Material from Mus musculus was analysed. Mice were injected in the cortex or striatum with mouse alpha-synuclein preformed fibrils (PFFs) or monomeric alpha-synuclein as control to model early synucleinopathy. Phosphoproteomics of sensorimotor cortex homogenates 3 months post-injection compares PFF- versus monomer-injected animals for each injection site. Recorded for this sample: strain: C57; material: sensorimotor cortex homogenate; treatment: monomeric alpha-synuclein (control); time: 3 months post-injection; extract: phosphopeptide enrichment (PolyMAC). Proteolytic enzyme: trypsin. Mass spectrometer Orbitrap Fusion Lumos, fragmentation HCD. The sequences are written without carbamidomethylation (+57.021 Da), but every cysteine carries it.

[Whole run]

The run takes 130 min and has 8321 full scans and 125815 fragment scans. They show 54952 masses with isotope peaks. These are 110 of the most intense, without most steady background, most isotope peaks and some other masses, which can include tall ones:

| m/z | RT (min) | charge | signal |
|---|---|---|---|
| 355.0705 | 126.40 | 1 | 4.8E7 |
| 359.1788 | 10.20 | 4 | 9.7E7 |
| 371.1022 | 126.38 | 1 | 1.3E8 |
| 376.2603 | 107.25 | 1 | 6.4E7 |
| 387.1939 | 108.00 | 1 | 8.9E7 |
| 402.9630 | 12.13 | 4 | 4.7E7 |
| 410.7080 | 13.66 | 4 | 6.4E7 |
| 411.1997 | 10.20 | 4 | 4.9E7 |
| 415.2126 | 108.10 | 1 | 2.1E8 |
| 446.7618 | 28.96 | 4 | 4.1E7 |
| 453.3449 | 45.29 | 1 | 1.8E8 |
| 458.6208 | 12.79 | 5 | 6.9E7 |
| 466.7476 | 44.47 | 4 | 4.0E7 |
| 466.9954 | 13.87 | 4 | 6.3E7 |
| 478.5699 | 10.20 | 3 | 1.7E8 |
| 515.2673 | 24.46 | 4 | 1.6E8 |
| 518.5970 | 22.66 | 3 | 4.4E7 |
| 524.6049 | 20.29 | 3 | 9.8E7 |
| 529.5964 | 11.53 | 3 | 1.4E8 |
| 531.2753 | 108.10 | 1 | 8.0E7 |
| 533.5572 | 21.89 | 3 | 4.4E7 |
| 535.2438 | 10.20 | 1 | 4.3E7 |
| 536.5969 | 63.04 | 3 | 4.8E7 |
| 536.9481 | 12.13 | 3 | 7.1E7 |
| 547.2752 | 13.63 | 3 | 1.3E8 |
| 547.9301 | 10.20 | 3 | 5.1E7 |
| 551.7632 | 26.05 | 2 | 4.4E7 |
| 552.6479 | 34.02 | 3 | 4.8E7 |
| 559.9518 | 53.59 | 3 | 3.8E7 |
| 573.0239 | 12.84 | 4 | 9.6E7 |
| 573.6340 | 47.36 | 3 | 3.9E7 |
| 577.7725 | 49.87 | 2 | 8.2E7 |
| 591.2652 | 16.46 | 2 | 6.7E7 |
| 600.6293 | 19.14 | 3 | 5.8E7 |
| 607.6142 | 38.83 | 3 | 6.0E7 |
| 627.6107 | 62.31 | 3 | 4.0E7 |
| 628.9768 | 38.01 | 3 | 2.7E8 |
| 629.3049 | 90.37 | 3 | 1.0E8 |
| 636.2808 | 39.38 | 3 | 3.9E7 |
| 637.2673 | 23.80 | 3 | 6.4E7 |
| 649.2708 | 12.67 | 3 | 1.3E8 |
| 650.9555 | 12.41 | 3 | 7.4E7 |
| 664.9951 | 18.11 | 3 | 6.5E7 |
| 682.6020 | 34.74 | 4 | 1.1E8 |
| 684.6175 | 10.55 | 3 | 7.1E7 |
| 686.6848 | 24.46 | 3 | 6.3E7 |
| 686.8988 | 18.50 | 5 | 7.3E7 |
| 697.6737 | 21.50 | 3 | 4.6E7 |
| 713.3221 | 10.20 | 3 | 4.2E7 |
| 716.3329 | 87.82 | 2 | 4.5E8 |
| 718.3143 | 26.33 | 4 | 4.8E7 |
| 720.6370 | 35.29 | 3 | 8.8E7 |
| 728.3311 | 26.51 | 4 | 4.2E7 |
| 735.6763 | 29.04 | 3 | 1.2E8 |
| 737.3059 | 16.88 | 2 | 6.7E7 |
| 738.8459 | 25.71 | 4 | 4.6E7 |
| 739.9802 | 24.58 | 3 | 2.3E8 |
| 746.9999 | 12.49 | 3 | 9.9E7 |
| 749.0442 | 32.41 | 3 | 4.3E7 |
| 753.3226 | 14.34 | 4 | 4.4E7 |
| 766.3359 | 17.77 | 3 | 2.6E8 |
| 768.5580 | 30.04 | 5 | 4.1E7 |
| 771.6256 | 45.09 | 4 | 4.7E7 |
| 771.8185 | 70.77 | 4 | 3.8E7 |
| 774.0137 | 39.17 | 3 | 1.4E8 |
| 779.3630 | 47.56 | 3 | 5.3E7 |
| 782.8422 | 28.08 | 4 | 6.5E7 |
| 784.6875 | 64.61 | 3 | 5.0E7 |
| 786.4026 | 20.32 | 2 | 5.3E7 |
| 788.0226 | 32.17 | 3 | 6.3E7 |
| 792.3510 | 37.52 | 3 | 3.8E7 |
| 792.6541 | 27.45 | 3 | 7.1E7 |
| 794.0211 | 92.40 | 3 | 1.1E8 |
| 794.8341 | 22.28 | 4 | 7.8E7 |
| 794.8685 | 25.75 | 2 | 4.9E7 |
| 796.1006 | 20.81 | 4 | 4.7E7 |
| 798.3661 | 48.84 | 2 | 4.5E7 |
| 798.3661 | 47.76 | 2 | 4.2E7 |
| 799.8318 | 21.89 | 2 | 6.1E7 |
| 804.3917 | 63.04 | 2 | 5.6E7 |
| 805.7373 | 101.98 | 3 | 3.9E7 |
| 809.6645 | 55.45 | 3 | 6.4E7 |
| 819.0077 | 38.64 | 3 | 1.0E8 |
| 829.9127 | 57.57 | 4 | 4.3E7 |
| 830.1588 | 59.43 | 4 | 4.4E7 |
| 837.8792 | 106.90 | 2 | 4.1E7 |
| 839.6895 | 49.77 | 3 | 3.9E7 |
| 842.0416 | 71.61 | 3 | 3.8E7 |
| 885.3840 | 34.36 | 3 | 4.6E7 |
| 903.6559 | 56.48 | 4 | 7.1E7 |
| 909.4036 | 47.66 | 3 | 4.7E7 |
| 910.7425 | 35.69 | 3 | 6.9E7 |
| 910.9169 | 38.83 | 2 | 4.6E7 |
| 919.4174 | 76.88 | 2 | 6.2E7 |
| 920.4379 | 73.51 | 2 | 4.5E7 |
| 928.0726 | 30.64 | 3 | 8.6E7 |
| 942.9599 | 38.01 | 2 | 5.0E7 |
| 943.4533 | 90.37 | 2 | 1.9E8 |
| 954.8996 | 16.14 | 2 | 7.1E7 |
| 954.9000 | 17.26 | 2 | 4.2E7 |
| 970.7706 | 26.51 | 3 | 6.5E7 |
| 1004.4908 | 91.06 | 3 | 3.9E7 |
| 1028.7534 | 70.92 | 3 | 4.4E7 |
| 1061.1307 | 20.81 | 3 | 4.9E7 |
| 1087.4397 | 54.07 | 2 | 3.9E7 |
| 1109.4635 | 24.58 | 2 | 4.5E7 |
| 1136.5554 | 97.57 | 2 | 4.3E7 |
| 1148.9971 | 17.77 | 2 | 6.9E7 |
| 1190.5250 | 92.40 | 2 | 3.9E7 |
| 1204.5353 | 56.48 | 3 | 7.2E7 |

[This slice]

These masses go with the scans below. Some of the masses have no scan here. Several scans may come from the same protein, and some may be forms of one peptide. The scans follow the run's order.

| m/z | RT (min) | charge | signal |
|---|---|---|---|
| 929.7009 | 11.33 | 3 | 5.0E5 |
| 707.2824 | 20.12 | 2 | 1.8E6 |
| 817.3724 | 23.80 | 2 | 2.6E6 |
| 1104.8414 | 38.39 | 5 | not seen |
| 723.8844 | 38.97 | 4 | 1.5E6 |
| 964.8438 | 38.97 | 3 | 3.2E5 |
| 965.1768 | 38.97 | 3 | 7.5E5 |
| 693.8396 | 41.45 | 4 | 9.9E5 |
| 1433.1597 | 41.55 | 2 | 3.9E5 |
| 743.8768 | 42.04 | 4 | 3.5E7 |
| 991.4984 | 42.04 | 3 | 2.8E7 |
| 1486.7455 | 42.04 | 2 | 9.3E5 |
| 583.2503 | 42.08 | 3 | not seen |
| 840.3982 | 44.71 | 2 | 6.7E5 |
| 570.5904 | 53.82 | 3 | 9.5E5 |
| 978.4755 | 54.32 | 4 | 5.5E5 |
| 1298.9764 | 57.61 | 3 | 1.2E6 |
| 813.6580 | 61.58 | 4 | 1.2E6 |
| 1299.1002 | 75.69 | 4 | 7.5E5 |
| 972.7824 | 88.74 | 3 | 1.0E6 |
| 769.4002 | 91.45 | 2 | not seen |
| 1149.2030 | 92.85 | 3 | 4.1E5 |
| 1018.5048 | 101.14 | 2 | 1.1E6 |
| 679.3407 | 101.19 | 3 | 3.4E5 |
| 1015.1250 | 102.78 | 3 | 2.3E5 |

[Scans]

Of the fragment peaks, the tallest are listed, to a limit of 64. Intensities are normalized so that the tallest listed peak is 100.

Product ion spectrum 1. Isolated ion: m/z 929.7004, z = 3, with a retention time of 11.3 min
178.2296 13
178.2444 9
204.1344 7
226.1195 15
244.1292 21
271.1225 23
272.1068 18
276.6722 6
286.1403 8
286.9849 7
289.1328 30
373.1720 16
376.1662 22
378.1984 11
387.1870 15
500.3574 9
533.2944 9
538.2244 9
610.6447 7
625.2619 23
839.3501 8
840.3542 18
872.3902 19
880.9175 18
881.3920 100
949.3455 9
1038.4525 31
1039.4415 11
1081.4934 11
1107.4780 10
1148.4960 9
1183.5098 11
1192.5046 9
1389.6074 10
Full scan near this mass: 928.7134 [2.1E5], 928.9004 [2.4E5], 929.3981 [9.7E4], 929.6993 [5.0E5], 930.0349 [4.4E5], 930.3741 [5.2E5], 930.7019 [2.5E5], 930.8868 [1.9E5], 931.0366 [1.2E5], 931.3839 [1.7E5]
Fragment matches:
- 204.1344: y2 +GK
- 378.1984: y4 +SS
- 538.2244: y5 +C
- 625.2619: y6 +S
- 840.3542: y8 +SQ
- 1038.4525: y10 +PT
- 289.1328: b2 +CK
- 376.1662: b3 +S
- 1183.5098: b11
- 1107.4780: y11-H3PO4
- 271.1225: b2-H2O
- 272.1068: b2-NH3
- 286.1403: int(SPT)
- 373.1720: int(SPTS)
Leading candidate: CKSPTSDHVNGHCTS(+79.97)PTSQSCSSGK via the M+1 peak
Probability correct: 55%
Next best: CKSPTSDHVN(+0.98)GHCT(+79.97)SPTSQSCSSGK (25%)
Protein: Syntaxin-binding protein 5-like (Stxbp5l, Q5DQR4)

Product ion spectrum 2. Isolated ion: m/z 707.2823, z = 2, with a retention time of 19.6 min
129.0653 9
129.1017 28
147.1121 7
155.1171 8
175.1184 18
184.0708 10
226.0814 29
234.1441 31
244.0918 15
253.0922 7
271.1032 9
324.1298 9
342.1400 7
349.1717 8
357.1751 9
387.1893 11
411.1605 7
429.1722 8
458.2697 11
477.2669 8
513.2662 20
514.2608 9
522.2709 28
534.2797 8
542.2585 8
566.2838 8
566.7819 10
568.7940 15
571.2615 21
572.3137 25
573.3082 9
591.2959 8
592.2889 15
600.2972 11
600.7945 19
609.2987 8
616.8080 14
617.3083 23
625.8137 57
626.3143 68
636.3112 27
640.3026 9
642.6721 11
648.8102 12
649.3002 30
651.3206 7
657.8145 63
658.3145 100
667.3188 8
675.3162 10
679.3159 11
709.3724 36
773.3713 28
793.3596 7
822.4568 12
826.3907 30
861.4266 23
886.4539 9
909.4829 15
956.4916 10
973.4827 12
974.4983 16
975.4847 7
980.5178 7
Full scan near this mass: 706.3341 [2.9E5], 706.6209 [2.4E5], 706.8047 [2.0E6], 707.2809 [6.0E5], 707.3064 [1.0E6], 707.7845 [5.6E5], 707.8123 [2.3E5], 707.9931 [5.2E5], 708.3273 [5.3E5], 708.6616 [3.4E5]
Fragment matches:
- 147.1121: y1 +K
- 234.1441: y2 +S
- 349.1717: y3 +D
- 477.2669: y4 +K
- 592.2889: y5 +D
- 129.1017: y1-H2O
- 861.4266: y8-H3PO4
- 974.4983: y9-H3PO4
- 571.2615: y10-H3PO4 2+
- 244.0918: b3-H3PO4
- 357.1751: b4-H3PO4
Leading candidate: SSS(+79.97)IS(+79.97)SIDKDSK
Probability correct: 40%
Next best: SSS(+79.97)ISS(+79.97)IDKDSK (25%); S(+79.97)SSIS(+79.97)SIDKDSK (10%); S(+79.97)SSISS(+79.97)IDKDSK (5%)
Protein: Syntaxin-binding protein 5-like (Stxbp5l, Q5DQR4)

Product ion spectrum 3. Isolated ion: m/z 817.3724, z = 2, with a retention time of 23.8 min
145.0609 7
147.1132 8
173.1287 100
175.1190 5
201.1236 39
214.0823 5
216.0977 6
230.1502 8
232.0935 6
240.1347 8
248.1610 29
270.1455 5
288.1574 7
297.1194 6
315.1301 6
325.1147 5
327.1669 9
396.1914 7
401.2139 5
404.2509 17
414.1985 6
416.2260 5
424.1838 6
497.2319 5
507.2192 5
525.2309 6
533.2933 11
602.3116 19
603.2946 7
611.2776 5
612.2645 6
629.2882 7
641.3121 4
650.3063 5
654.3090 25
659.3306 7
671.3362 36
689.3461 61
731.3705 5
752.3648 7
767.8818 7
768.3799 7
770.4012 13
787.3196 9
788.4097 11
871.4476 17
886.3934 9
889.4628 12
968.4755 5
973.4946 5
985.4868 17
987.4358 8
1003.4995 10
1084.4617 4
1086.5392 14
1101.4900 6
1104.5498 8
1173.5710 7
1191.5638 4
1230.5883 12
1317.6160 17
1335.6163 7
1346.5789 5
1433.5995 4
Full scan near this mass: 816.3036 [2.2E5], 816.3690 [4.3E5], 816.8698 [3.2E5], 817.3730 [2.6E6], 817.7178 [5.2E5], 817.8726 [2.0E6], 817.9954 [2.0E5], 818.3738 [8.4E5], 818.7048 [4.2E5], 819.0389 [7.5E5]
Fragment matches:
- 147.1132: y1 +K
- 248.1610: y2 +T
- 404.2509: y4 +GV
- 533.2933: y5 +E
- 787.3196: y7 +SS(+79.97)
- 886.3934: y8 +V
- 987.4358: y9 +T
- 1101.4900: y10 +N
- 1346.5789: y13 +GST
- 1433.5995: y14 +S
- 201.1236: b2 +SL
- 288.1574: b3 +S
- 230.1502: y2-H2O
- 602.3116: y6-H3PO4
- 689.3461: y7-H3PO4
- 788.4097: y8-H3PO4
- 889.4628: y9-H3PO4
- 1003.4995: y10-H3PO4
- 1084.4617: y10-NH3
- 1104.5498: y11-H3PO4
- 1191.5638: y12-H3PO4
- 1335.6163: y14-H3PO4
- 270.1455: b3-H2O
- 327.1669: b4-H2O
- 414.1985: b5-H2O
- 629.2882: b7-H2O
- 173.1287: a2
- 768.3799: prec-H3PO4 2+
- 145.0609: int(SG)
- 214.0823: int(SGS-H2O)
- 216.0977: int(TN)
- 232.0935: int(SGS)
Leading candidate: SLSGSTNTVSS(+79.97)EGVTK
Probability correct: 90%
Next best: SLSGSTNTVS(+79.97)SEGVTK (10%)
Protein: Syntaxin-binding protein 5-like (Stxbp5l, Q5DQR4)

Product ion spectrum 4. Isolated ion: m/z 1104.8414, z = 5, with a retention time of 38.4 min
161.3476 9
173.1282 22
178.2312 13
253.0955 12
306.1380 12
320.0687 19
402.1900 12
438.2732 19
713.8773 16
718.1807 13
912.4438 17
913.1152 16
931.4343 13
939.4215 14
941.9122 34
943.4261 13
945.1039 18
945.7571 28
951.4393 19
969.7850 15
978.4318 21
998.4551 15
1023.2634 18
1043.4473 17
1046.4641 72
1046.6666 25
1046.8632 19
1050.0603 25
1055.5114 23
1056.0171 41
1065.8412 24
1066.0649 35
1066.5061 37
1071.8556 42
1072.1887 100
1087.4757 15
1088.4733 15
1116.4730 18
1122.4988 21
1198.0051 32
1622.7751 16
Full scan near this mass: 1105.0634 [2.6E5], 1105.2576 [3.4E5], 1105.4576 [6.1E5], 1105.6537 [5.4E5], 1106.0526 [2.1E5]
Fragment matches: none
Leading candidate: none found

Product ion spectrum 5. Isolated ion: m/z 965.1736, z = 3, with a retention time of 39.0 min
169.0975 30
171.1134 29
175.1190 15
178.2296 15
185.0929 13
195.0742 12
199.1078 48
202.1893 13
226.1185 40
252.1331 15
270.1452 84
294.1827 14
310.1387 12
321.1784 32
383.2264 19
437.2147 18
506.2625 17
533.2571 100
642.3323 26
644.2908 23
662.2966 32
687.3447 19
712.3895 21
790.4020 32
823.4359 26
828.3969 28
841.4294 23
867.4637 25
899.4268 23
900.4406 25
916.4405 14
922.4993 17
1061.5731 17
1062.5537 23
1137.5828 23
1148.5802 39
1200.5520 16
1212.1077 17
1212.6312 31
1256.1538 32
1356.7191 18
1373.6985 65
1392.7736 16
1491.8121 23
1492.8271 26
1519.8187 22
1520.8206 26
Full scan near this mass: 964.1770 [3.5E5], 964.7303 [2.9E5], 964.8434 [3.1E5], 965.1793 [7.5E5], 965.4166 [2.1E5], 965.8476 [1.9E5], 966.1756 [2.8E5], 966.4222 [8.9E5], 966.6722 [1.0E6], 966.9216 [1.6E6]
Fragment matches:
- 321.1784: y3 +SSK
- 533.2571: y5 +PD
- 662.2966: y6 +E
- 790.4020: y7 +K
- 1148.5802: y11
- 1373.6985: y13 +PQ
- 687.3447: y13 2+
- 916.4405: y17 2+
- 1212.6312: y22 2+
- 1256.1538: y23 2+ +S
- 199.1078: b2 +TP
- 270.1452: b3 +A
- 383.2264: b4 +L
- 1392.7736: b13
- 1520.8206: b14 +Q
- 644.2908: y6-H2O
- 252.1331: b3-H2O
- 171.1134: a2
- 169.0975: int(PA)
- 185.0929: int(SP)
- 226.1185: int(QP)
Leading candidate: TPALSPQ(+0.98)RPLTTQQPQSGTLKEPDSSK
Probability correct: 25%
Next best: TPALSPQRPLTTQQ(+0.98)PQSGTLKEPDSSK (25%); TPALSPQRPLTTQ(+0.98)QPQSGTLKEPDSSK (15%); TPALSPQRPLTTQQPQSGTLKEPDSSK via the M+1 peak (15%)
Protein: Synapsin-2 (Syn2, Q64332), if the peptide is right

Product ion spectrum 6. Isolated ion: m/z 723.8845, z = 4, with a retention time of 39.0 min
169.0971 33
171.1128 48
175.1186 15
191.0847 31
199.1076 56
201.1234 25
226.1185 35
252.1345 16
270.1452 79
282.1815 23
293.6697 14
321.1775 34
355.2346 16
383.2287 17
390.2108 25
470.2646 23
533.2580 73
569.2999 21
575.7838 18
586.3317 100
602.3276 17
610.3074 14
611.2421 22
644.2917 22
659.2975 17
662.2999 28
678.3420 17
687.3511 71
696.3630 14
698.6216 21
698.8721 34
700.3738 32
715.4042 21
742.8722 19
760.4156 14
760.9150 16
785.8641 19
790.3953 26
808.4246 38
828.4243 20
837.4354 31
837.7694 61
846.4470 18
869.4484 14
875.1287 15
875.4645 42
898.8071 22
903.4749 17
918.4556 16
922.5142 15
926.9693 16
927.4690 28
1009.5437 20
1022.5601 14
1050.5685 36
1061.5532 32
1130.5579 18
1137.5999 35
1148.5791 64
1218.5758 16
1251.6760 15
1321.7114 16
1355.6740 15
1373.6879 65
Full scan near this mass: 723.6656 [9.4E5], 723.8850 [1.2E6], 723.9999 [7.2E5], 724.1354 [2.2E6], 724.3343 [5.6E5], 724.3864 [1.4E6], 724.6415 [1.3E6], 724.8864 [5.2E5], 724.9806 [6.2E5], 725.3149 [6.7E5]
Fragment matches:
- 321.1775: y3 +SSK
- 533.2580: y5 +PD
- 662.2999: y6 +E
- 790.3953: y7 +K
- 903.4749: y8 +L
- 1061.5532: y10 +GT
- 1148.5791: y11 +S
- 1373.6879: y13 +PQ
- 687.3511: y13 2+
- 808.4246: y22 3+
- 837.4354: y23 3+ +S
- 875.1287: y24 3+ +L
- 898.8071: y25 3+ +A
- 698.6216: y26 4+ +P
- 199.1076: b2 +TP
- 270.1452: b3 +A
- 383.2287: b4 +L
- 470.2646: b5 +S
- 760.4156: b14 2+
- 644.2917: y6-H2O
- 1355.6740: y13-H2O
- 742.8722: y14-NH3 2+
- 252.1345: b3-H2O
- 678.3420: b7-NH3
- 171.1128: a2
- 355.2346: a4
- 169.0971: int(PA)
- 201.1234: int(LS)
- 226.1185: int(PQ)
- 282.1815: int(PAL)
- 698.8721: y26 4+ 13C
- 760.9150: b14 2+ 13C
- 837.7694: y23 3+ 13C
- 875.4645: y24 3+ 13C
Leading candidate: TPALSPQRPLTTQQPQSGTLKEPDSSK
Probability correct: 90%
Protein: Synapsin-2 (Syn2, Q64332)

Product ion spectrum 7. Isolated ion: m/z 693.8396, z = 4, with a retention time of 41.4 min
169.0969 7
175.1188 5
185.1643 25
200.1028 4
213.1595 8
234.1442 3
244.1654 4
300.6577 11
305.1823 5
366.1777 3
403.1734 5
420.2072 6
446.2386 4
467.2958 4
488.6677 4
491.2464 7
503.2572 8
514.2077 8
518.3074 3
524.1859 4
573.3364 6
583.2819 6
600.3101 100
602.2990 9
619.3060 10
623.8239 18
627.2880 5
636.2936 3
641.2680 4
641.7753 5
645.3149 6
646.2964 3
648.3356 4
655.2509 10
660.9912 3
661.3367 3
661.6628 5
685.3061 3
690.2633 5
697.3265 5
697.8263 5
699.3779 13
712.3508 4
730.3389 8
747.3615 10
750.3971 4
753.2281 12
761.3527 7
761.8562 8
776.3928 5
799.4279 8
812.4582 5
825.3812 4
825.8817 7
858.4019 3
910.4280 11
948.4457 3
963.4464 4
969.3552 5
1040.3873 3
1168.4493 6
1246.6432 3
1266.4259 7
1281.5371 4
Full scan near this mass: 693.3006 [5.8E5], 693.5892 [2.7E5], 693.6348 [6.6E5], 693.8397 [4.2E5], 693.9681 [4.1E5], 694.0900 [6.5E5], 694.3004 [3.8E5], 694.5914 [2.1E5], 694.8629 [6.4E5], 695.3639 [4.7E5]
Fragment matches:
- 234.1442: y2 +SK
- 305.1823: y3 +A
- 420.2072: y4 +D
- 491.2464: y5 +A
- 619.3060: y6 +Q
- 747.3615: y7 +Q
- 910.4280: y8 +Y
- 963.4464: y17 2+
- 213.1595: b2 +VI
- 730.3389: y7-NH3
- 185.1643: a2
Leading candidate: VIPALGKS(+79.97)PPHHSGFQQYQQADASK via the M+1 peak
Probability correct: 90%

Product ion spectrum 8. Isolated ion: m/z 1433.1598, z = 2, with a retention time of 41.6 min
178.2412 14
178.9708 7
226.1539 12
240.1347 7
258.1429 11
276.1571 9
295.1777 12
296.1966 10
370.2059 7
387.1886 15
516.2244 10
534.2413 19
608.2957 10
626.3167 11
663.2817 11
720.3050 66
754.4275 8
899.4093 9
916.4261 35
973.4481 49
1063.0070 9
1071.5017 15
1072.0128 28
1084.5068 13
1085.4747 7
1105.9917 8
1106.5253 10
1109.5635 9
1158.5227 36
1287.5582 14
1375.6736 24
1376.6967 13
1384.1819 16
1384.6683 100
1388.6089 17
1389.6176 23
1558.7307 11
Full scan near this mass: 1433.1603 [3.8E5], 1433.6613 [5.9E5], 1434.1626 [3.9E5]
Fragment matches:
- 276.1571: y2 +EK
- 534.2413: y4 +EE
- 663.2817: y5 +E
- 720.3050: y6 +G
- 916.4261: y8 +PV
- 973.4481: y9 +G
- 1158.5227: y11 +GQ
- 1287.5582: y12 +E
- 1388.6089: y13 +T
- 1558.7307: y15 +GI
- 1071.5017: y20 2+
- 258.1429: y2-H2O
- 387.1886: y3-H2O
- 516.2244: y4-H2O
- 899.4093: y8-NH3
- 1063.0070: y20-NH3 2+
- 296.1966: b3-H2O
- 626.3167: b6-H3PO4
- 1384.1819: prec-H3PO4 2+
- 226.1539: int(PK)
- 1072.0128: y20 2+ 13C
- 1389.6176: y13 13C
Leading candidate: LTVENS(+79.97)PKQETGITEGQGPVGEEEEK
Probability correct: 80%
Next best: LT(+79.97)VENSPKQETGITEGQGPVGEEEEK (5%)
Protein: Density-regulated protein (Denr, Q9CQJ6)

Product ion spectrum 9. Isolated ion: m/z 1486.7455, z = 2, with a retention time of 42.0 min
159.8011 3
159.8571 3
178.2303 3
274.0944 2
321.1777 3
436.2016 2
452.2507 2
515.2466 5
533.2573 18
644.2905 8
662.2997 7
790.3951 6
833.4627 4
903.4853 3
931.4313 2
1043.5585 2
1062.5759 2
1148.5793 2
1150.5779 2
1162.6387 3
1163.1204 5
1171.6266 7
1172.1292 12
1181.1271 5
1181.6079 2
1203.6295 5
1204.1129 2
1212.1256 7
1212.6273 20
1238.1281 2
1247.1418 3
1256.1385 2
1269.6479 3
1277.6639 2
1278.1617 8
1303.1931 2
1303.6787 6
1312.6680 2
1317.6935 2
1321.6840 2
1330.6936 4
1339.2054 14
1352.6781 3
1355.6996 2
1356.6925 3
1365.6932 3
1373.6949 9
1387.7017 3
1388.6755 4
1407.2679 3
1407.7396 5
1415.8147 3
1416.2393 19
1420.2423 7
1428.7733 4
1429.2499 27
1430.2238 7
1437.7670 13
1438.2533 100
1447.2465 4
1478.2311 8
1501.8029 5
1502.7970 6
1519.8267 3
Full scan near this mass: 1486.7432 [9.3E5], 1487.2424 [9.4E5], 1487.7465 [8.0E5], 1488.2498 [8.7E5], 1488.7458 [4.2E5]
Against scan 6, this peptide measures about 79.97 Da heavier. Shared peaks include scan 6's y3, y5, y6, y7, y8, y11 and y13.
Fragment matches:
- 321.1777: y3 +SSK
- 436.2016: y4 +D
- 533.2573: y5 +P
- 662.2997: y6 +E
- 790.3951: y7 +K
- 903.4853: y8 +L
- 1148.5793: y11 +SGT
- 1373.6949: y13 +PQ
- 1212.1256: y22 2+
- 1387.7017: y25 2+ +ALS(+79.97)
- 931.4313: b8
- 515.2466: y5-H2O
- 644.2905: y6-H2O
- 1203.6295: y22-NH3 2+
- 1303.1931: y24-H3PO4 2+
- 452.2507: b5-H3PO4
- 833.4627: b8-H3PO4
- 1501.8029: b14-H3PO4
- 1171.6266: b22-H3PO4 2+
- 1277.6639: b24-H3PO4 2+
- 1437.7670: prec-H3PO4 2+
- 1478.2311: prec-NH3 2+
- 1172.1292: b22-H3PO4 2+ 13C
- 1502.7970: b14-H3PO4 13C
Leading candidate: TPALS(+79.97)PQRPLTTQQPQSGTLKEPDSSK
Probability correct: 60%
Next best: T(+79.97)PALSPQRPLTTQQPQSGTLKEPDSSK (30%)
Protein: Synapsin-2 (Syn2, Q64332)

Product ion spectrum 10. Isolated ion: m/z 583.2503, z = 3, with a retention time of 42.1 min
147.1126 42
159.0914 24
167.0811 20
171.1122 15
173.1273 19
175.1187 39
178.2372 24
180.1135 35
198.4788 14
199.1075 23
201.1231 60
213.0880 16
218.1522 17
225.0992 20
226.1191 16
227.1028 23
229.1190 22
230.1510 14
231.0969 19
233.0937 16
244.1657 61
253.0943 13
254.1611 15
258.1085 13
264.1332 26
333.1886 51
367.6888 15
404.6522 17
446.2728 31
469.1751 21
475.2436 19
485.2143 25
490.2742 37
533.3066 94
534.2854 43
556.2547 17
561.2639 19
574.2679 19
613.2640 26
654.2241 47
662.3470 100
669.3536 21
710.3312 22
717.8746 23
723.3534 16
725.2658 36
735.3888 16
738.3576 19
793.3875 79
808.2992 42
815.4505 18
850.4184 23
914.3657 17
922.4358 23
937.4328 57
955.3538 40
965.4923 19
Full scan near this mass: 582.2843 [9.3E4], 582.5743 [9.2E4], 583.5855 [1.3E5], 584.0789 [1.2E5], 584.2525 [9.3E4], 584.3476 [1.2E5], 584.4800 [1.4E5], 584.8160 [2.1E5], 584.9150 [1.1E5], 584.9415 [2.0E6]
Fragment matches:
- 175.1187: y1 +R
- 333.1886: y3 +SA
- 446.2728: y4 +L
- 533.3066: y5 +S
- 662.3470: y6 +E
- 793.3875: y7 +M
- 922.4358: y8 +E
- 654.2241: b6
- 725.2658: b7 +A
- 955.3538: b9 +TE
- 485.2143: b5-H3PO4
- 808.2992: b8-H2O
- 404.6522: b8-H2O 2+
- 469.1751: b9-H2O 2+
- 173.1273: int(SL-CO)
- 201.1231: int(SL)
- 213.0880: int(TE-H2O)
- 231.0969: int(TE)
- 258.1085: int(DAA)
Leading candidate: RGSS(+79.97)DAATEMESLSAR
Probability correct: 55%
Next best: RGS(+79.97)SDAATEMESLSAR (45%)
Protein: Protein unc-80 homolog (Unc80, Q8BLN6)

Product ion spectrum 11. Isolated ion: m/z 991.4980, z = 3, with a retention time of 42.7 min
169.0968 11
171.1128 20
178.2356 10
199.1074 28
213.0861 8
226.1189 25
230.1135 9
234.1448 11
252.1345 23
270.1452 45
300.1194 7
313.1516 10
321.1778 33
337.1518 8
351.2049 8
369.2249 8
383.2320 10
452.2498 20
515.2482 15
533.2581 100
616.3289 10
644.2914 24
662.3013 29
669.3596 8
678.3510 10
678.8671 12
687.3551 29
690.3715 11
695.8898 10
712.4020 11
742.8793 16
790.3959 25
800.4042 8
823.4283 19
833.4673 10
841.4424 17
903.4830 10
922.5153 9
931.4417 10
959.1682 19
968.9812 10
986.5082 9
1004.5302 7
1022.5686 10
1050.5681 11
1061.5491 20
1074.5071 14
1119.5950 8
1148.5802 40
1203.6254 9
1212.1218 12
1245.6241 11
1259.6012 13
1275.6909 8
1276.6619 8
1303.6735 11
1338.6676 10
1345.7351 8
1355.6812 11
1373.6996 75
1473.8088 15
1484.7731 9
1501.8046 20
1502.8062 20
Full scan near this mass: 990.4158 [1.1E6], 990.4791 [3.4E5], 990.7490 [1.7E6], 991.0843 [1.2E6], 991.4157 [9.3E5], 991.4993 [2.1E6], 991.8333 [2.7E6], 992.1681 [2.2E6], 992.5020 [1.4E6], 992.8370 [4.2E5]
Against scan 6, this peptide measures about 79.96 Da heavier. Shared peaks include scan 6's y5, y6, y7, y8, y10, y11, y13 and y13 2+. Moved by the same mass, divided by the ion's charge: scan 6's b14 2+ to 800.4042.
Fragment matches:
- 234.1448: y2 +SK
- 321.1778: y3 +S
- 533.2581: y5 +PD
- 662.3013: y6 +E
- 790.3959: y7 +K
- 903.4830: y8 +L
- 452.2498: y8 2+
- 1004.5302: y9 +T
- 1061.5491: y10 +G
- 1148.5802: y11 +S
- 1276.6619: y12 +Q
- 1373.6996: y13 +P
- 687.3551: y13 2+
- 1212.1218: y22 2+
- 199.1074: b2 +TP
- 270.1452: b3 +A
- 383.2320: b4 +L
- 931.4417: b8
- 800.4042: b14 2+
- 515.2482: y5-H2O
- 644.2914: y6-H2O
- 986.5082: y9-H2O
- 1259.6012: y12-NH3
- 1355.6812: y13-H2O
- 678.3510: y13-H2O 2+
- 742.8793: y14-NH3 2+
- 1203.6254: y22-NH3 2+
- 252.1345: b3-H2O
- 833.4673: b8-H3PO4
- 1501.8046: b14-H3PO4
- 171.1128: a2
- 169.0968: int(PA)
- 213.0861: int(PD)
- 226.1189: int(PQ)
- 230.1135: int(TQ)
- 300.1194: int(PDS)
- 313.1516: int(PQS)
- 669.3596: int(PLTTQQ)
- 1502.8062: b14-H3PO4 13C
Leading candidate: TPALS(+79.97)PQRPLTTQQPQSGTLKEPDSSK
Probability correct: 99%
Protein: Synapsin-2 (Syn2, Q64332)

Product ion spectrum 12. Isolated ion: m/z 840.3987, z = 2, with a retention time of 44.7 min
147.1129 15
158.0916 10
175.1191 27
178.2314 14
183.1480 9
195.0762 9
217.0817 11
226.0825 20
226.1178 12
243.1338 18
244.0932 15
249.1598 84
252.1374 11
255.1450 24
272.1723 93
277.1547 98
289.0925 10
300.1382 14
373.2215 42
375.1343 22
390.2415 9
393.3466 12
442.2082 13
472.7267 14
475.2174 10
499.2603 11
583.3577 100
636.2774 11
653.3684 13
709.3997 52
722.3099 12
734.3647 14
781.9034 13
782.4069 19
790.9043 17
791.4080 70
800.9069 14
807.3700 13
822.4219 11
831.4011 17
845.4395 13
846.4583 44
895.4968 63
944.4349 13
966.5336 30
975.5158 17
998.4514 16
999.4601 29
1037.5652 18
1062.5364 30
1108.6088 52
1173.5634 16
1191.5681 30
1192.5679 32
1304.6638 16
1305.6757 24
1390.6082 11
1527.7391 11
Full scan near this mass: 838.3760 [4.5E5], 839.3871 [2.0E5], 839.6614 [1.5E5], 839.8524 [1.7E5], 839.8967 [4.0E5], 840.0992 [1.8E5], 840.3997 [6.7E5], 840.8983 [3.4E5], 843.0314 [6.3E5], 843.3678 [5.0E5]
Fragment matches:
- 147.1129: y1 +K
- 499.2603: y4 +NTH
- 895.4968: y8
- 966.5336: y9 +A
- 1037.5652: y10 +A
- 1108.6088: y11 +A
- 244.0932: b3-H3PO4
- 375.1343: b4-H3PO4
- 791.4080: prec-H3PO4 2+
Leading candidate: S(+79.97)SSMVAAAPSLVNTHK
Probability correct: 65%
Next best: SSS(+79.97)MVAAAPSLVNTHK (20%); SS(+79.97)SMVAAAPSLVNTHK (10%)
Protein: Protein unc-80 homolog (Unc80, Q8BLN6)

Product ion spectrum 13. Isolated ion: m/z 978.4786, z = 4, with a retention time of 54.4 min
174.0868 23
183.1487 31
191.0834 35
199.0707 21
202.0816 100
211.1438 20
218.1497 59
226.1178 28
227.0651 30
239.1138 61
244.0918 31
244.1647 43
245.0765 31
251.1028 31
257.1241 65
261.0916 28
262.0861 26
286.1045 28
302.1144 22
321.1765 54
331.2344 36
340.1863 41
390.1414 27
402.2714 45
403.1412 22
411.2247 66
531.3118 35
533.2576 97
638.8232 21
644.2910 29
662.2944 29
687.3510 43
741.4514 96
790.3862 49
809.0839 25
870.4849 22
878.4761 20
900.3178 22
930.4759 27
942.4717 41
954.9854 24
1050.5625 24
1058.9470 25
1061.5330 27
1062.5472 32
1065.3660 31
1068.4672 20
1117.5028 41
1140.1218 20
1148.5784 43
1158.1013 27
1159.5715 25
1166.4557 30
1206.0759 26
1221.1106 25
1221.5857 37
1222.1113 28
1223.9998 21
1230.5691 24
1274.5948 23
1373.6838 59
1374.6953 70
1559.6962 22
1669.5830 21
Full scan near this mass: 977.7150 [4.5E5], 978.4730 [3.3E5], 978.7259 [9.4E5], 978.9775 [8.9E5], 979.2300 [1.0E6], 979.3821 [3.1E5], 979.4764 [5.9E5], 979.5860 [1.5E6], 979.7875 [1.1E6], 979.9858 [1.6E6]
Fragment matches:
- 321.1765: y3 +SSK
- 533.2576: y5 +PD
- 662.2944: y6 +E
- 790.3862: y7 +K
- 1061.5330: y10 +GTL
- 1148.5784: y11 +S
- 638.8232: y12 2+ +Q
- 1373.6838: y13 +P
- 687.3510: y13 2+
- 262.0861: b2 +M(+15.99)N
- 390.1414: b3 +Q
- 644.2910: y6-H2O
- 942.4717: b8-H3PO4
- 1374.6953: y13 13C
Leading candidate: M(+15.99)NQLLSRT(+79.97)PALS(+79.97)PQRPLTTQQPQSGTLKEPDSSK
Probability correct: 40%
Next best: M(+15.99)NQLLS(+79.97)RTPALS(+79.97)PQRPLTTQQPQSGTLKEPDSSK (25%)
Protein: Synapsin-2 (Syn2, Q64332), if the peptide is right

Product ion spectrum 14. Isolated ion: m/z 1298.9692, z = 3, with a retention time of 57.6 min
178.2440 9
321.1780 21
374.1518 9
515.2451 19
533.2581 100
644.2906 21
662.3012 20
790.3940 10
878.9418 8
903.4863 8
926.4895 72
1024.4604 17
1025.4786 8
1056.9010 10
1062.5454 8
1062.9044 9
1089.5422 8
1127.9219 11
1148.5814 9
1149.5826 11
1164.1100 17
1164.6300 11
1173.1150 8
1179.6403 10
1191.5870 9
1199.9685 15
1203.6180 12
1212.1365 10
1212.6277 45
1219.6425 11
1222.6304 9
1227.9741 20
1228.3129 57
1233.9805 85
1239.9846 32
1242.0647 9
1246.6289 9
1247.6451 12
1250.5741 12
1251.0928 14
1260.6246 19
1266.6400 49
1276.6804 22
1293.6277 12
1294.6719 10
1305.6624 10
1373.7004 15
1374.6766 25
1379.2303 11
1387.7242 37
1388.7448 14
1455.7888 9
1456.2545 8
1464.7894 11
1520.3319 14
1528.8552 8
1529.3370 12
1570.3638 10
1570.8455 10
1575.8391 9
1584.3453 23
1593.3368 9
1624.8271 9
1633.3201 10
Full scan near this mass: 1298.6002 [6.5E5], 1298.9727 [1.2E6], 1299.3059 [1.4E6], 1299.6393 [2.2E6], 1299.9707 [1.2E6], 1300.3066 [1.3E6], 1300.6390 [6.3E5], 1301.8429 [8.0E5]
Fragment matches:
- 321.1780: y3 +SSK
- 533.2581: y5 +PD
- 662.3012: y6 +E
- 790.3940: y7 +K
- 903.4863: y8 +L
- 1148.5814: y11 +SGT
- 1373.7004: y13 +PQ
- 1212.1365: y22 2+
- 374.1518: b3 +MNQ
- 1024.4604: b8
- 1305.6624: b11 +PAL
- 515.2451: y5-H2O
- 644.2906: y6-H2O
- 1203.6180: y22-NH3 2+
- 1246.6289: y23-H3PO4 2+
- 926.4895: b8-H3PO4
- 1374.6766: b12-H3PO4
- 1212.6277: b21-H3PO4 2+
- 1149.5826: y11 13C
Leading candidate: MNQLLSRT(+79.97)PALS(+79.97)PQRPLTTQQPQSGTLKEPDSSK
Probability correct: 45%
Next best: MNQLLS(+79.97)RTPALS(+79.97)PQRPLTTQQPQSGTLKEPDSSK (40%)
Protein: Synapsin-2 (Syn2, Q64332)

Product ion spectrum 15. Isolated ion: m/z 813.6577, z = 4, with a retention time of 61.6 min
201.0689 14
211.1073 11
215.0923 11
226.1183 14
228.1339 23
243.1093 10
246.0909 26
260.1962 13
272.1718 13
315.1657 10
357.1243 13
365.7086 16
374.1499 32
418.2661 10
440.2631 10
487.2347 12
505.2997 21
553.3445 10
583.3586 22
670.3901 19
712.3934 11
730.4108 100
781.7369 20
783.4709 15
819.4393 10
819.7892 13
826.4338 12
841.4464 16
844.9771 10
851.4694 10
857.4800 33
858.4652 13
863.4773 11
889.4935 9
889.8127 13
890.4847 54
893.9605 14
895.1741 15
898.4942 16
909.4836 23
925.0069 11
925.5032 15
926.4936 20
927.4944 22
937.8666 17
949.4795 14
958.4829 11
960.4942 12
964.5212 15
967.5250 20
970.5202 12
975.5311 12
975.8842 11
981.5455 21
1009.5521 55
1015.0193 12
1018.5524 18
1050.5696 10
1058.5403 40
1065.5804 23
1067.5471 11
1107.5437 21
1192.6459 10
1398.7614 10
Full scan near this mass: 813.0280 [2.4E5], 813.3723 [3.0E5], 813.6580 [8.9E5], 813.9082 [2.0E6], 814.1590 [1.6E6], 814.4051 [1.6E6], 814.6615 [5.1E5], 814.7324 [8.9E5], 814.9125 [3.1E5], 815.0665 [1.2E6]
Fragment matches:
- 260.1962: y2 +LK
- 418.2661: y4 +GT
- 505.2997: y5 +S
- 730.4108: y7 +PQ
- 365.7086: y7 2+
- 858.4652: y8 +Q
- 1398.7614: y13
- 890.4847: y16 2+ +PQR
- 246.0909: b2 +MN
- 374.1499: b3 +Q
- 487.2347: b4 +L
- 712.3934: y7-H2O
- 841.4464: y8-NH3
- 925.0069: y17-H3PO4 2+
- 981.5455: y18-H3PO4 2+
- 1065.5804: y20-H3PO4 2+
- 357.1243: b3-NH3
- 926.4936: b8-H3PO4
- 925.5032: y17-H3PO4 2+ 13C
- 927.4944: b8-H3PO4 13C
Leading candidate: MNQLLSRT(+79.97)PALS(+79.97)PQRPLTTQQPQSGTLK
Probability correct: 55%
Next best: MNQLLS(+79.97)RTPALS(+79.97)PQRPLTTQQPQSGTLK (30%)
Protein: Synapsin-2 (Syn2, Q64332)

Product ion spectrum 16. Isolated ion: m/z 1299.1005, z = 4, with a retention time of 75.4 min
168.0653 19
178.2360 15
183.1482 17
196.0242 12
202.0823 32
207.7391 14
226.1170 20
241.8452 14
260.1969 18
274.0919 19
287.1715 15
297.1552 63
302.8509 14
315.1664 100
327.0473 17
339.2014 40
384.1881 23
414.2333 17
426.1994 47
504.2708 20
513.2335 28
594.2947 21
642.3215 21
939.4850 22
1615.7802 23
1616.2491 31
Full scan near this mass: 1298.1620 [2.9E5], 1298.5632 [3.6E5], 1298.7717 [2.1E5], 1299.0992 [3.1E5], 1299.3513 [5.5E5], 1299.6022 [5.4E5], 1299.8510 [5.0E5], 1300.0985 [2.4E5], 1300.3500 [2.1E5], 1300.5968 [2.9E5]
Fragment matches: none
Leading candidate: unknown

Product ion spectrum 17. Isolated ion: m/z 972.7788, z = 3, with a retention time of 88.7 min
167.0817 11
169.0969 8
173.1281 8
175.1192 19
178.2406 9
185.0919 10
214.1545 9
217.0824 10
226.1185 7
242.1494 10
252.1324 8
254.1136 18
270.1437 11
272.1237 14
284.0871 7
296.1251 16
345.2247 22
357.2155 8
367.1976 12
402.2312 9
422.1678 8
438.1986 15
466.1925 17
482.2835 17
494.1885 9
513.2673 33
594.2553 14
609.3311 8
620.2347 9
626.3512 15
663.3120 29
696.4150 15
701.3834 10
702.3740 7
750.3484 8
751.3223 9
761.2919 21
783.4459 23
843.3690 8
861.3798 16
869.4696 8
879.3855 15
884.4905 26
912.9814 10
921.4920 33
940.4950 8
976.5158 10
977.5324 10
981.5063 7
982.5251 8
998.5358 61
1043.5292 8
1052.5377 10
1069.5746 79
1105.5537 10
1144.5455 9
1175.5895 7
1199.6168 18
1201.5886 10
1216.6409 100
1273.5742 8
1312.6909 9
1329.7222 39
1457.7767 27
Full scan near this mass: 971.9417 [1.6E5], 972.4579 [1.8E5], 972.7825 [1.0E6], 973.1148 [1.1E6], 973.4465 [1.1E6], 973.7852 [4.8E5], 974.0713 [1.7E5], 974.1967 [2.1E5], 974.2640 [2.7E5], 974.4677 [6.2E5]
Fragment matches:
- 175.1192: y1 +R
- 345.2247: y3 +GI
- 482.2835: y4 +H
- 696.4150: y6 +TL
- 783.4459: y7 +S
- 884.4905: y8 +T
- 998.5358: y9 +N
- 1069.5746: y10 +A
- 1216.6409: y11 +F
- 1329.7222: y12 +I
- 1457.7767: y13 +Q
- 921.4920: y17 2+
- 217.0824: b2 +ES
- 981.5063: y9-NH3
- 1052.5377: y10-NH3
- 1199.6168: y11-NH3
- 1312.6909: y12-NH3
- 912.9814: y17-NH3 2+
- 976.5158: y18-H2O 2+
- 296.1251: b3-H2O
- 167.0817: int(SP-H2O)
- 185.0919: int(SP)
- 214.1545: int(LQ-CO)
- 226.1185: int(QP)
- 242.1494: int(LQ)
- 254.1136: int(PSS-H2O)
- 272.1237: int(PSS)
- 513.2673: int(PSSIQ)
- 626.3512: int(PSSIQI)
Leading candidate: ESPS(+79.97)EGS(+79.97)LQPSSIQIFANTSTLHGIR
Probability correct: 35%
Next best: ES(+79.97)PS(+79.97)EGSLQPSSIQIFANTSTLHGIR (20%); ES(+79.97)PSEGS(+79.97)LQPSSIQIFANTSTLHGIR (20%); ESPS(+79.97)EGSLQPS(+79.97)SIQIFANTSTLHGIR (5%)
Protein: Acid-sensing ion channel 2 (Asic2, Q925H0), if the peptide is right

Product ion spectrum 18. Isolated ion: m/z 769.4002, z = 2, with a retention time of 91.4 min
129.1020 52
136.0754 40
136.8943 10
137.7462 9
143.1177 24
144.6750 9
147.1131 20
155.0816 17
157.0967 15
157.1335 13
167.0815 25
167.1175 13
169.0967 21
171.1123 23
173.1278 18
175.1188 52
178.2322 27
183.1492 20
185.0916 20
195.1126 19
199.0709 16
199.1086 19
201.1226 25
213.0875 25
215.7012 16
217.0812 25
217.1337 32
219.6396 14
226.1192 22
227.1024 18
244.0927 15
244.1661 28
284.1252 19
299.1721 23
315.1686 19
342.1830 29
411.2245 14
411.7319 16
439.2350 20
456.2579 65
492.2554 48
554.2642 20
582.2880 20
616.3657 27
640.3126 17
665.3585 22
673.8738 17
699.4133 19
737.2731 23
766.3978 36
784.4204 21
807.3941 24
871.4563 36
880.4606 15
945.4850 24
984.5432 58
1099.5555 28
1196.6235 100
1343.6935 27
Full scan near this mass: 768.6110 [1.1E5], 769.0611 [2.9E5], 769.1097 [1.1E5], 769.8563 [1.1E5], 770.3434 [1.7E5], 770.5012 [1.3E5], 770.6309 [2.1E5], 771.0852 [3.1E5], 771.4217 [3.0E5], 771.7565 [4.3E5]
Fragment matches:
- 175.1188: y1 +R
- 456.2579: y4 +PPS
- 784.4204: y7 +SQL
- 871.4563: y8 +S
- 984.5432: y9 +L
- 1099.5555: y10 +D
- 1196.6235: y11 +P
- 1343.6935: y12 +F
- 195.1126: b2 +PP
- 342.1830: b3 +F
- 439.2350: b4 +P
- 554.2642: b5 +D
- 167.1175: a2
Leading candidate: PPFPDLSSQLPPSR
Probability correct: 99%
Protein: Syntaxin-binding protein 5-like (Stxbp5l, Q5DQR4)

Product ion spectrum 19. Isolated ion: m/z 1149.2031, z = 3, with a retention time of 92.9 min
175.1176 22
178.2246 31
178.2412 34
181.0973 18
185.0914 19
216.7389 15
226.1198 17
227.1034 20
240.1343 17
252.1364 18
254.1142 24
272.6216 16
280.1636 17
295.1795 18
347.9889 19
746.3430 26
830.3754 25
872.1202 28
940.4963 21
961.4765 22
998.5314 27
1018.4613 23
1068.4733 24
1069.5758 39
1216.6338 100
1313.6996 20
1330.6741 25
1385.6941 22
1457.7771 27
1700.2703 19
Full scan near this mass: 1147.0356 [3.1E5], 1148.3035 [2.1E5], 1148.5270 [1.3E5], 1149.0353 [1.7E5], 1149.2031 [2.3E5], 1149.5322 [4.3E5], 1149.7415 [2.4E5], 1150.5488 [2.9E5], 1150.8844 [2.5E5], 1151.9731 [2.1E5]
Fragment matches:
- 175.1176: y1 +R
- 998.5314: y9
- 1069.5758: y10 +A
- 1216.6338: y11 +F
- 1457.7771: y13 +QI
- 961.4765: y17 2+
- 746.3430: b6
Leading candidate: (+42.01)-MDLKESPS(+79.97)EGSLQPS(+79.97)SIQIFANTSTLHGIR
Probability correct: 10%
Next best: (+42.01)-MDLKES(+79.97)PSEGSLQPS(+79.97)SIQIFANTSTLHGIR (10%); (+42.01)-MDLKESPSEGS(+79.97)LQPS(+79.97)SIQIFANTSTLHGIR (10%); (+42.01)-MDLKESPS(+79.97)EGSLQPSS(+79.97)IQIFANTSTLHGIR (5%)
Protein: Acid-sensing ion channel 2 (Asic2, Q925H0), if the peptide is right

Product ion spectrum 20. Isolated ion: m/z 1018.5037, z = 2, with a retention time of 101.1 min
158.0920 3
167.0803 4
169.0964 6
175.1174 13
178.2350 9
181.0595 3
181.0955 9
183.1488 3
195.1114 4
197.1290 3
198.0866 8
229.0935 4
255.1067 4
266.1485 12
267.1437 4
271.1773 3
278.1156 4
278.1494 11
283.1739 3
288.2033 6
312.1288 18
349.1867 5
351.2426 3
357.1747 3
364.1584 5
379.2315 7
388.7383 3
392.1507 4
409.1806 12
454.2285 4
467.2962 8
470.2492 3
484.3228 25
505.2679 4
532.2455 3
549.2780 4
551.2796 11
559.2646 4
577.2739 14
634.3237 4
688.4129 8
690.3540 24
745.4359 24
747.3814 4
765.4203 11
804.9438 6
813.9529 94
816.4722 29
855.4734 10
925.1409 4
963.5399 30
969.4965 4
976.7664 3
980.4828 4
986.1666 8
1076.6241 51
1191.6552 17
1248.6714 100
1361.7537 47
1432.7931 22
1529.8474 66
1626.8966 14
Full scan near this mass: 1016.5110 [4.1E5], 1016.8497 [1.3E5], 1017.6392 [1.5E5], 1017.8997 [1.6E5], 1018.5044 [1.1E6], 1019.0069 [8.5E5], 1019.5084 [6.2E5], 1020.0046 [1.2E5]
Fragment matches:
- 175.1174: y1 +R
- 288.2033: y2 +L
- 484.3228: y4 +PV
- 688.4129: y6 +GF
- 745.4359: y7 +G
- 816.4722: y8 +A
- 963.5399: y9 +F
- 1076.6241: y10 +L
- 1191.6552: y11 +D
- 1248.6714: y12 +G
- 1361.7537: y13 +L
- 1432.7931: y14 +A
- 1529.8474: y15 +P
- 765.4203: y15 2+
- 1626.8966: y16 +P
- 813.9529: y16 2+
- 229.0935: b3 +GGN
- 158.0920: y1-NH3
- 271.1773: y2-NH3
- 467.2962: y4-NH3
- 804.9438: y16-H2O 2+
- 855.4734: y17-H3PO4 2+
- 312.1288: b4-H3PO4
- 409.1806: b5-H3PO4
- 577.2739: b7-H3PO4
- 690.3540: b8-H3PO4
- 747.3814: b9-H3PO4
- 169.0964: int(PA)
- 195.1114: int(PP)
- 197.1290: int(PV)
- 266.1485: int(PPA)
- 357.1747: int(ALGD)
- 379.2315: int(PPAL)
- 454.2285: int(PALGD)
- 551.2796: int(PPALGD)
Leading candidate: GGNT(+79.97)PPALGDLFAGGFPVLR
Probability correct: 99%
Protein: WAS/WASL-interacting protein family member 3 (Wipf3, P0C7L0)

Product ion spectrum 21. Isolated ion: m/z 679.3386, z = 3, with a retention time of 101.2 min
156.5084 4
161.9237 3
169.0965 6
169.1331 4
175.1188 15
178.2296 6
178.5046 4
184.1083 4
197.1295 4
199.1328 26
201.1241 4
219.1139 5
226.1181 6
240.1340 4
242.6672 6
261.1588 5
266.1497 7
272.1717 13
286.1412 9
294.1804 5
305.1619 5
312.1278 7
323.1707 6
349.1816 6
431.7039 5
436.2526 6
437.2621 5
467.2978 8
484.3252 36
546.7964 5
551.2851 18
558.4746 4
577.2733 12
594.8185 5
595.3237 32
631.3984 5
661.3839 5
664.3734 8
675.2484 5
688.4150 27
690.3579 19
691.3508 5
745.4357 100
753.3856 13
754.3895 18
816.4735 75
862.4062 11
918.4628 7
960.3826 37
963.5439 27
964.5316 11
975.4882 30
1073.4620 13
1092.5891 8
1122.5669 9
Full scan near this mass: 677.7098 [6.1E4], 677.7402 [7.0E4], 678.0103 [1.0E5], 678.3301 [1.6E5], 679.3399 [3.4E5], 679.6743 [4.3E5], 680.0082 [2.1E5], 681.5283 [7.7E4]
Same neutral mass as scan 20, in a different charge state and at about the same time. Shared peaks include scan 20's y1, y4, y6, y7, y8 and y9.
Fragment matches:
- 175.1188: y1 +R
- 484.3252: y4 +PVL
- 242.6672: y4 2+
- 631.3984: y5 +F
- 688.4150: y6 +G
- 745.4357: y7 +G
- 816.4735: y8 +A
- 963.5439: y9 +F
- 675.2484: b7
- 960.3826: b10 +LGD
- 1073.4620: b11 +L
- 467.2978: y4-NH3
- 312.1278: b4-H3PO4
- 577.2733: b7-H3PO4
- 690.3579: b8-H3PO4
- 862.4062: b10-H3PO4
- 975.4882: b11-H3PO4
- 1122.5669: b12-H3PO4
- 169.0965: int(PA)
- 169.1331: int(PV-CO)
- 197.1295: int(PV)
- 219.1139: int(FA)
- 261.1588: int(LF)
- 266.1497: int(PPA)
- 286.1412: int(LGD)
- 436.2526: int(PPALG)
- 551.2851: int(PPALGD)
Leading candidate: GGNT(+79.97)PPALGDLFAGGFPVLR
Probability correct: 99%
Protein: WAS/WASL-interacting protein family member 3 (Wipf3, P0C7L0)

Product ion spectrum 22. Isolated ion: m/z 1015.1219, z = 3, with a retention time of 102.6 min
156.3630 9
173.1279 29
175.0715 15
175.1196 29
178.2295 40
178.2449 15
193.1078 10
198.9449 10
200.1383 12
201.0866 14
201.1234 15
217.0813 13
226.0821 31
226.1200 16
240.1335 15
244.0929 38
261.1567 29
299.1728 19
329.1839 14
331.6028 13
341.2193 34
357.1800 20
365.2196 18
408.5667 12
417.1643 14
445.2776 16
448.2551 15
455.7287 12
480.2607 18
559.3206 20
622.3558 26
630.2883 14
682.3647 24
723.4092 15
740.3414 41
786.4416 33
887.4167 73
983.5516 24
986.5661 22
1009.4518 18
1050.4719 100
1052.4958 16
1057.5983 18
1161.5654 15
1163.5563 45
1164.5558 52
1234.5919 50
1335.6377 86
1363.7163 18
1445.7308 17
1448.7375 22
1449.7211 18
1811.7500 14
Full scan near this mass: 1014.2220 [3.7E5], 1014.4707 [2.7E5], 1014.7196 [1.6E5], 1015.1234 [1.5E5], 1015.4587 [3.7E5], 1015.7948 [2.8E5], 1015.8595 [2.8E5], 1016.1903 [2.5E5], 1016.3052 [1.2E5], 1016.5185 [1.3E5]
Fragment matches:
- 175.1196: y1 +R
- 480.2607: y4 +SFA
- 740.3414: y6 +ME
- 887.4167: y7 +F
- 1050.4719: y8 +Y
- 1163.5563: y9 +L
- 1234.5919: y10 +A
- 1335.6377: y11 +T
- 1448.7375: y12 +I
- 175.0715: b2 +SS
- 244.0929: b3-H3PO4
- 357.1800: b4-H3PO4
- 1009.4518: prec-NH3 3+
- 201.0866: int(EA)
- 217.0813: int(ES)
- 329.1839: int(KEA)
- 1164.5558: y9 13C
Leading candidate: SSS(+79.97)ISSIDKDS(+79.97)KEAITALYFMESFAR
Probability correct: 20%
Next best: SSS(+79.97)ISS(+79.97)IDKDSKEAITALYFMESFAR (15%); SSSISS(+79.97)IDKDS(+79.97)KEAITALYFMESFAR (15%); SSS(+79.97)IS(+79.97)SIDKDSKEAITALYFMESFAR (10%)
Protein: Syntaxin-binding protein 5-like (Stxbp5l, Q5DQR4), if the peptide is right
Apparently also in the isolation window: TVPPAVTGVTFLSGGQSEEEASINLNAINK, charge 3, m/z 1015.19; its peaks: b2 201.1234, y2 261.1567, y4 445.2776, y5 559.3206, b8 723.4092, y9 986.5661, y10 1057.5983

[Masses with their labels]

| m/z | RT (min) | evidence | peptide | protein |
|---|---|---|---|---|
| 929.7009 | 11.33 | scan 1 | CKSPTSDHVNGHCTS(+79.97)PTSQSCSSGK via the M+1 peak (modification uncertain) | Stxbp5l |
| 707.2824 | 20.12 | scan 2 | SSS(+79.97)IS(+79.97)SIDKDSK (site uncertain) | Stxbp5l |
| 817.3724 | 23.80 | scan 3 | SLSGSTNTVSS(+79.97)EGVTK (site uncertain) | Stxbp5l |
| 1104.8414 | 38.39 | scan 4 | not assigned | - |
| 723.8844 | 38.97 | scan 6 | TPALSPQRPLTTQQPQSGTLKEPDSSK | Syn2 |
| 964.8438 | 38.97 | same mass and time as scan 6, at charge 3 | TPALSPQRPLTTQQPQSGTLKEPDSSK | Syn2 |
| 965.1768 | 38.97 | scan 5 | TPALSPQ(+0.98)RPLTTQQPQSGTLKEPDSSK (only a guess) | Syn2, if the peptide is right |
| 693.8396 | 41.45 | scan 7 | VIPALGKS(+79.97)PPHHSGFQQYQQADASK via the M+1 peak | - |
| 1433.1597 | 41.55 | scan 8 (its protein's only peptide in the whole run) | LTVENS(+79.97)PKQETGITEGQGPVGEEEEK (site uncertain) | Denr (rests on one peptide) |
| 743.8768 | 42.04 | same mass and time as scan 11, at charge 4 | TPALS(+79.97)PQRPLTTQQPQSGTLKEPDSSK | Syn2 |
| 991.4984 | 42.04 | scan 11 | TPALS(+79.97)PQRPLTTQQPQSGTLKEPDSSK | Syn2 |
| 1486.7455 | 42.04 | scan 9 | TPALS(+79.97)PQRPLTTQQPQSGTLKEPDSSK (site uncertain) | Syn2 |
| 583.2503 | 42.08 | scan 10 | RGSS(+79.97)DAATEMESLSAR (site uncertain) | Unc80 |
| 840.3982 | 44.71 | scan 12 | S(+79.97)SSMVAAAPSLVNTHK (site uncertain) | Unc80 |
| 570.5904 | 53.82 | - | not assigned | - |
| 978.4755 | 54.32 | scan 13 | M(+15.99)NQLLSRT(+79.97)PALS(+79.97)PQRPLTTQQPQSGTLKEPDSSK (only a guess) | Syn2, if the peptide is right |
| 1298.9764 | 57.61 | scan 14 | MNQLLSRT(+79.97)PALS(+79.97)PQRPLTTQQPQSGTLKEPDSSK (site uncertain) | Syn2 |
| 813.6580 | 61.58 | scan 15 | MNQLLSRT(+79.97)PALS(+79.97)PQRPLTTQQPQSGTLK (site uncertain) | Syn2 |
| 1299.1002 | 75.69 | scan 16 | not assigned | - |
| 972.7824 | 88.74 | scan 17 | ESPS(+79.97)EGS(+79.97)LQPSSIQIFANTSTLHGIR (only a guess) | Asic2, if the peptide is right |
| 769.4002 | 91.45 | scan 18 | PPFPDLSSQLPPSR | Stxbp5l |
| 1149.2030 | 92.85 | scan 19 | (+42.01)-MDLKESPS(+79.97)EGSLQPS(+79.97)SIQIFANTSTLHGIR (only a guess) | Asic2, if the peptide is right |
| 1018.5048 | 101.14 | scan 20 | GGNT(+79.97)PPALGDLFAGGFPVLR | Wipf3 |
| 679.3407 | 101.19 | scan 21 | GGNT(+79.97)PPALGDLFAGGFPVLR | Wipf3 |
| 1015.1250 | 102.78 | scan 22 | SSS(+79.97)ISSIDKDS(+79.97)KEAITALYFMESFAR (only a guess) | Stxbp5l, if the peptide is right |

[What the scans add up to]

- Scans 1, 2, 3 and 18: 4 peptides of Syntaxin-binding protein 5-like (Stxbp5l, Q5DQR4). These scans cover residues 574-603, 743-767 and 817-828 of its 1185 residues. Scan 22 may belong here too.
- Scans 6, 9, 11, 14 and 15: 3 peptides of Synapsin-2 (Syn2, Q64332). These scans cover residues 415-448 of its 586 residues. Scans 5 and 13 may belong here too.
- Scans 10 and 12: 2 peptides of Protein unc-80 homolog (Unc80, Q8BLN6). These scans cover residues 384-399 and 524-539 of its 3326 residues.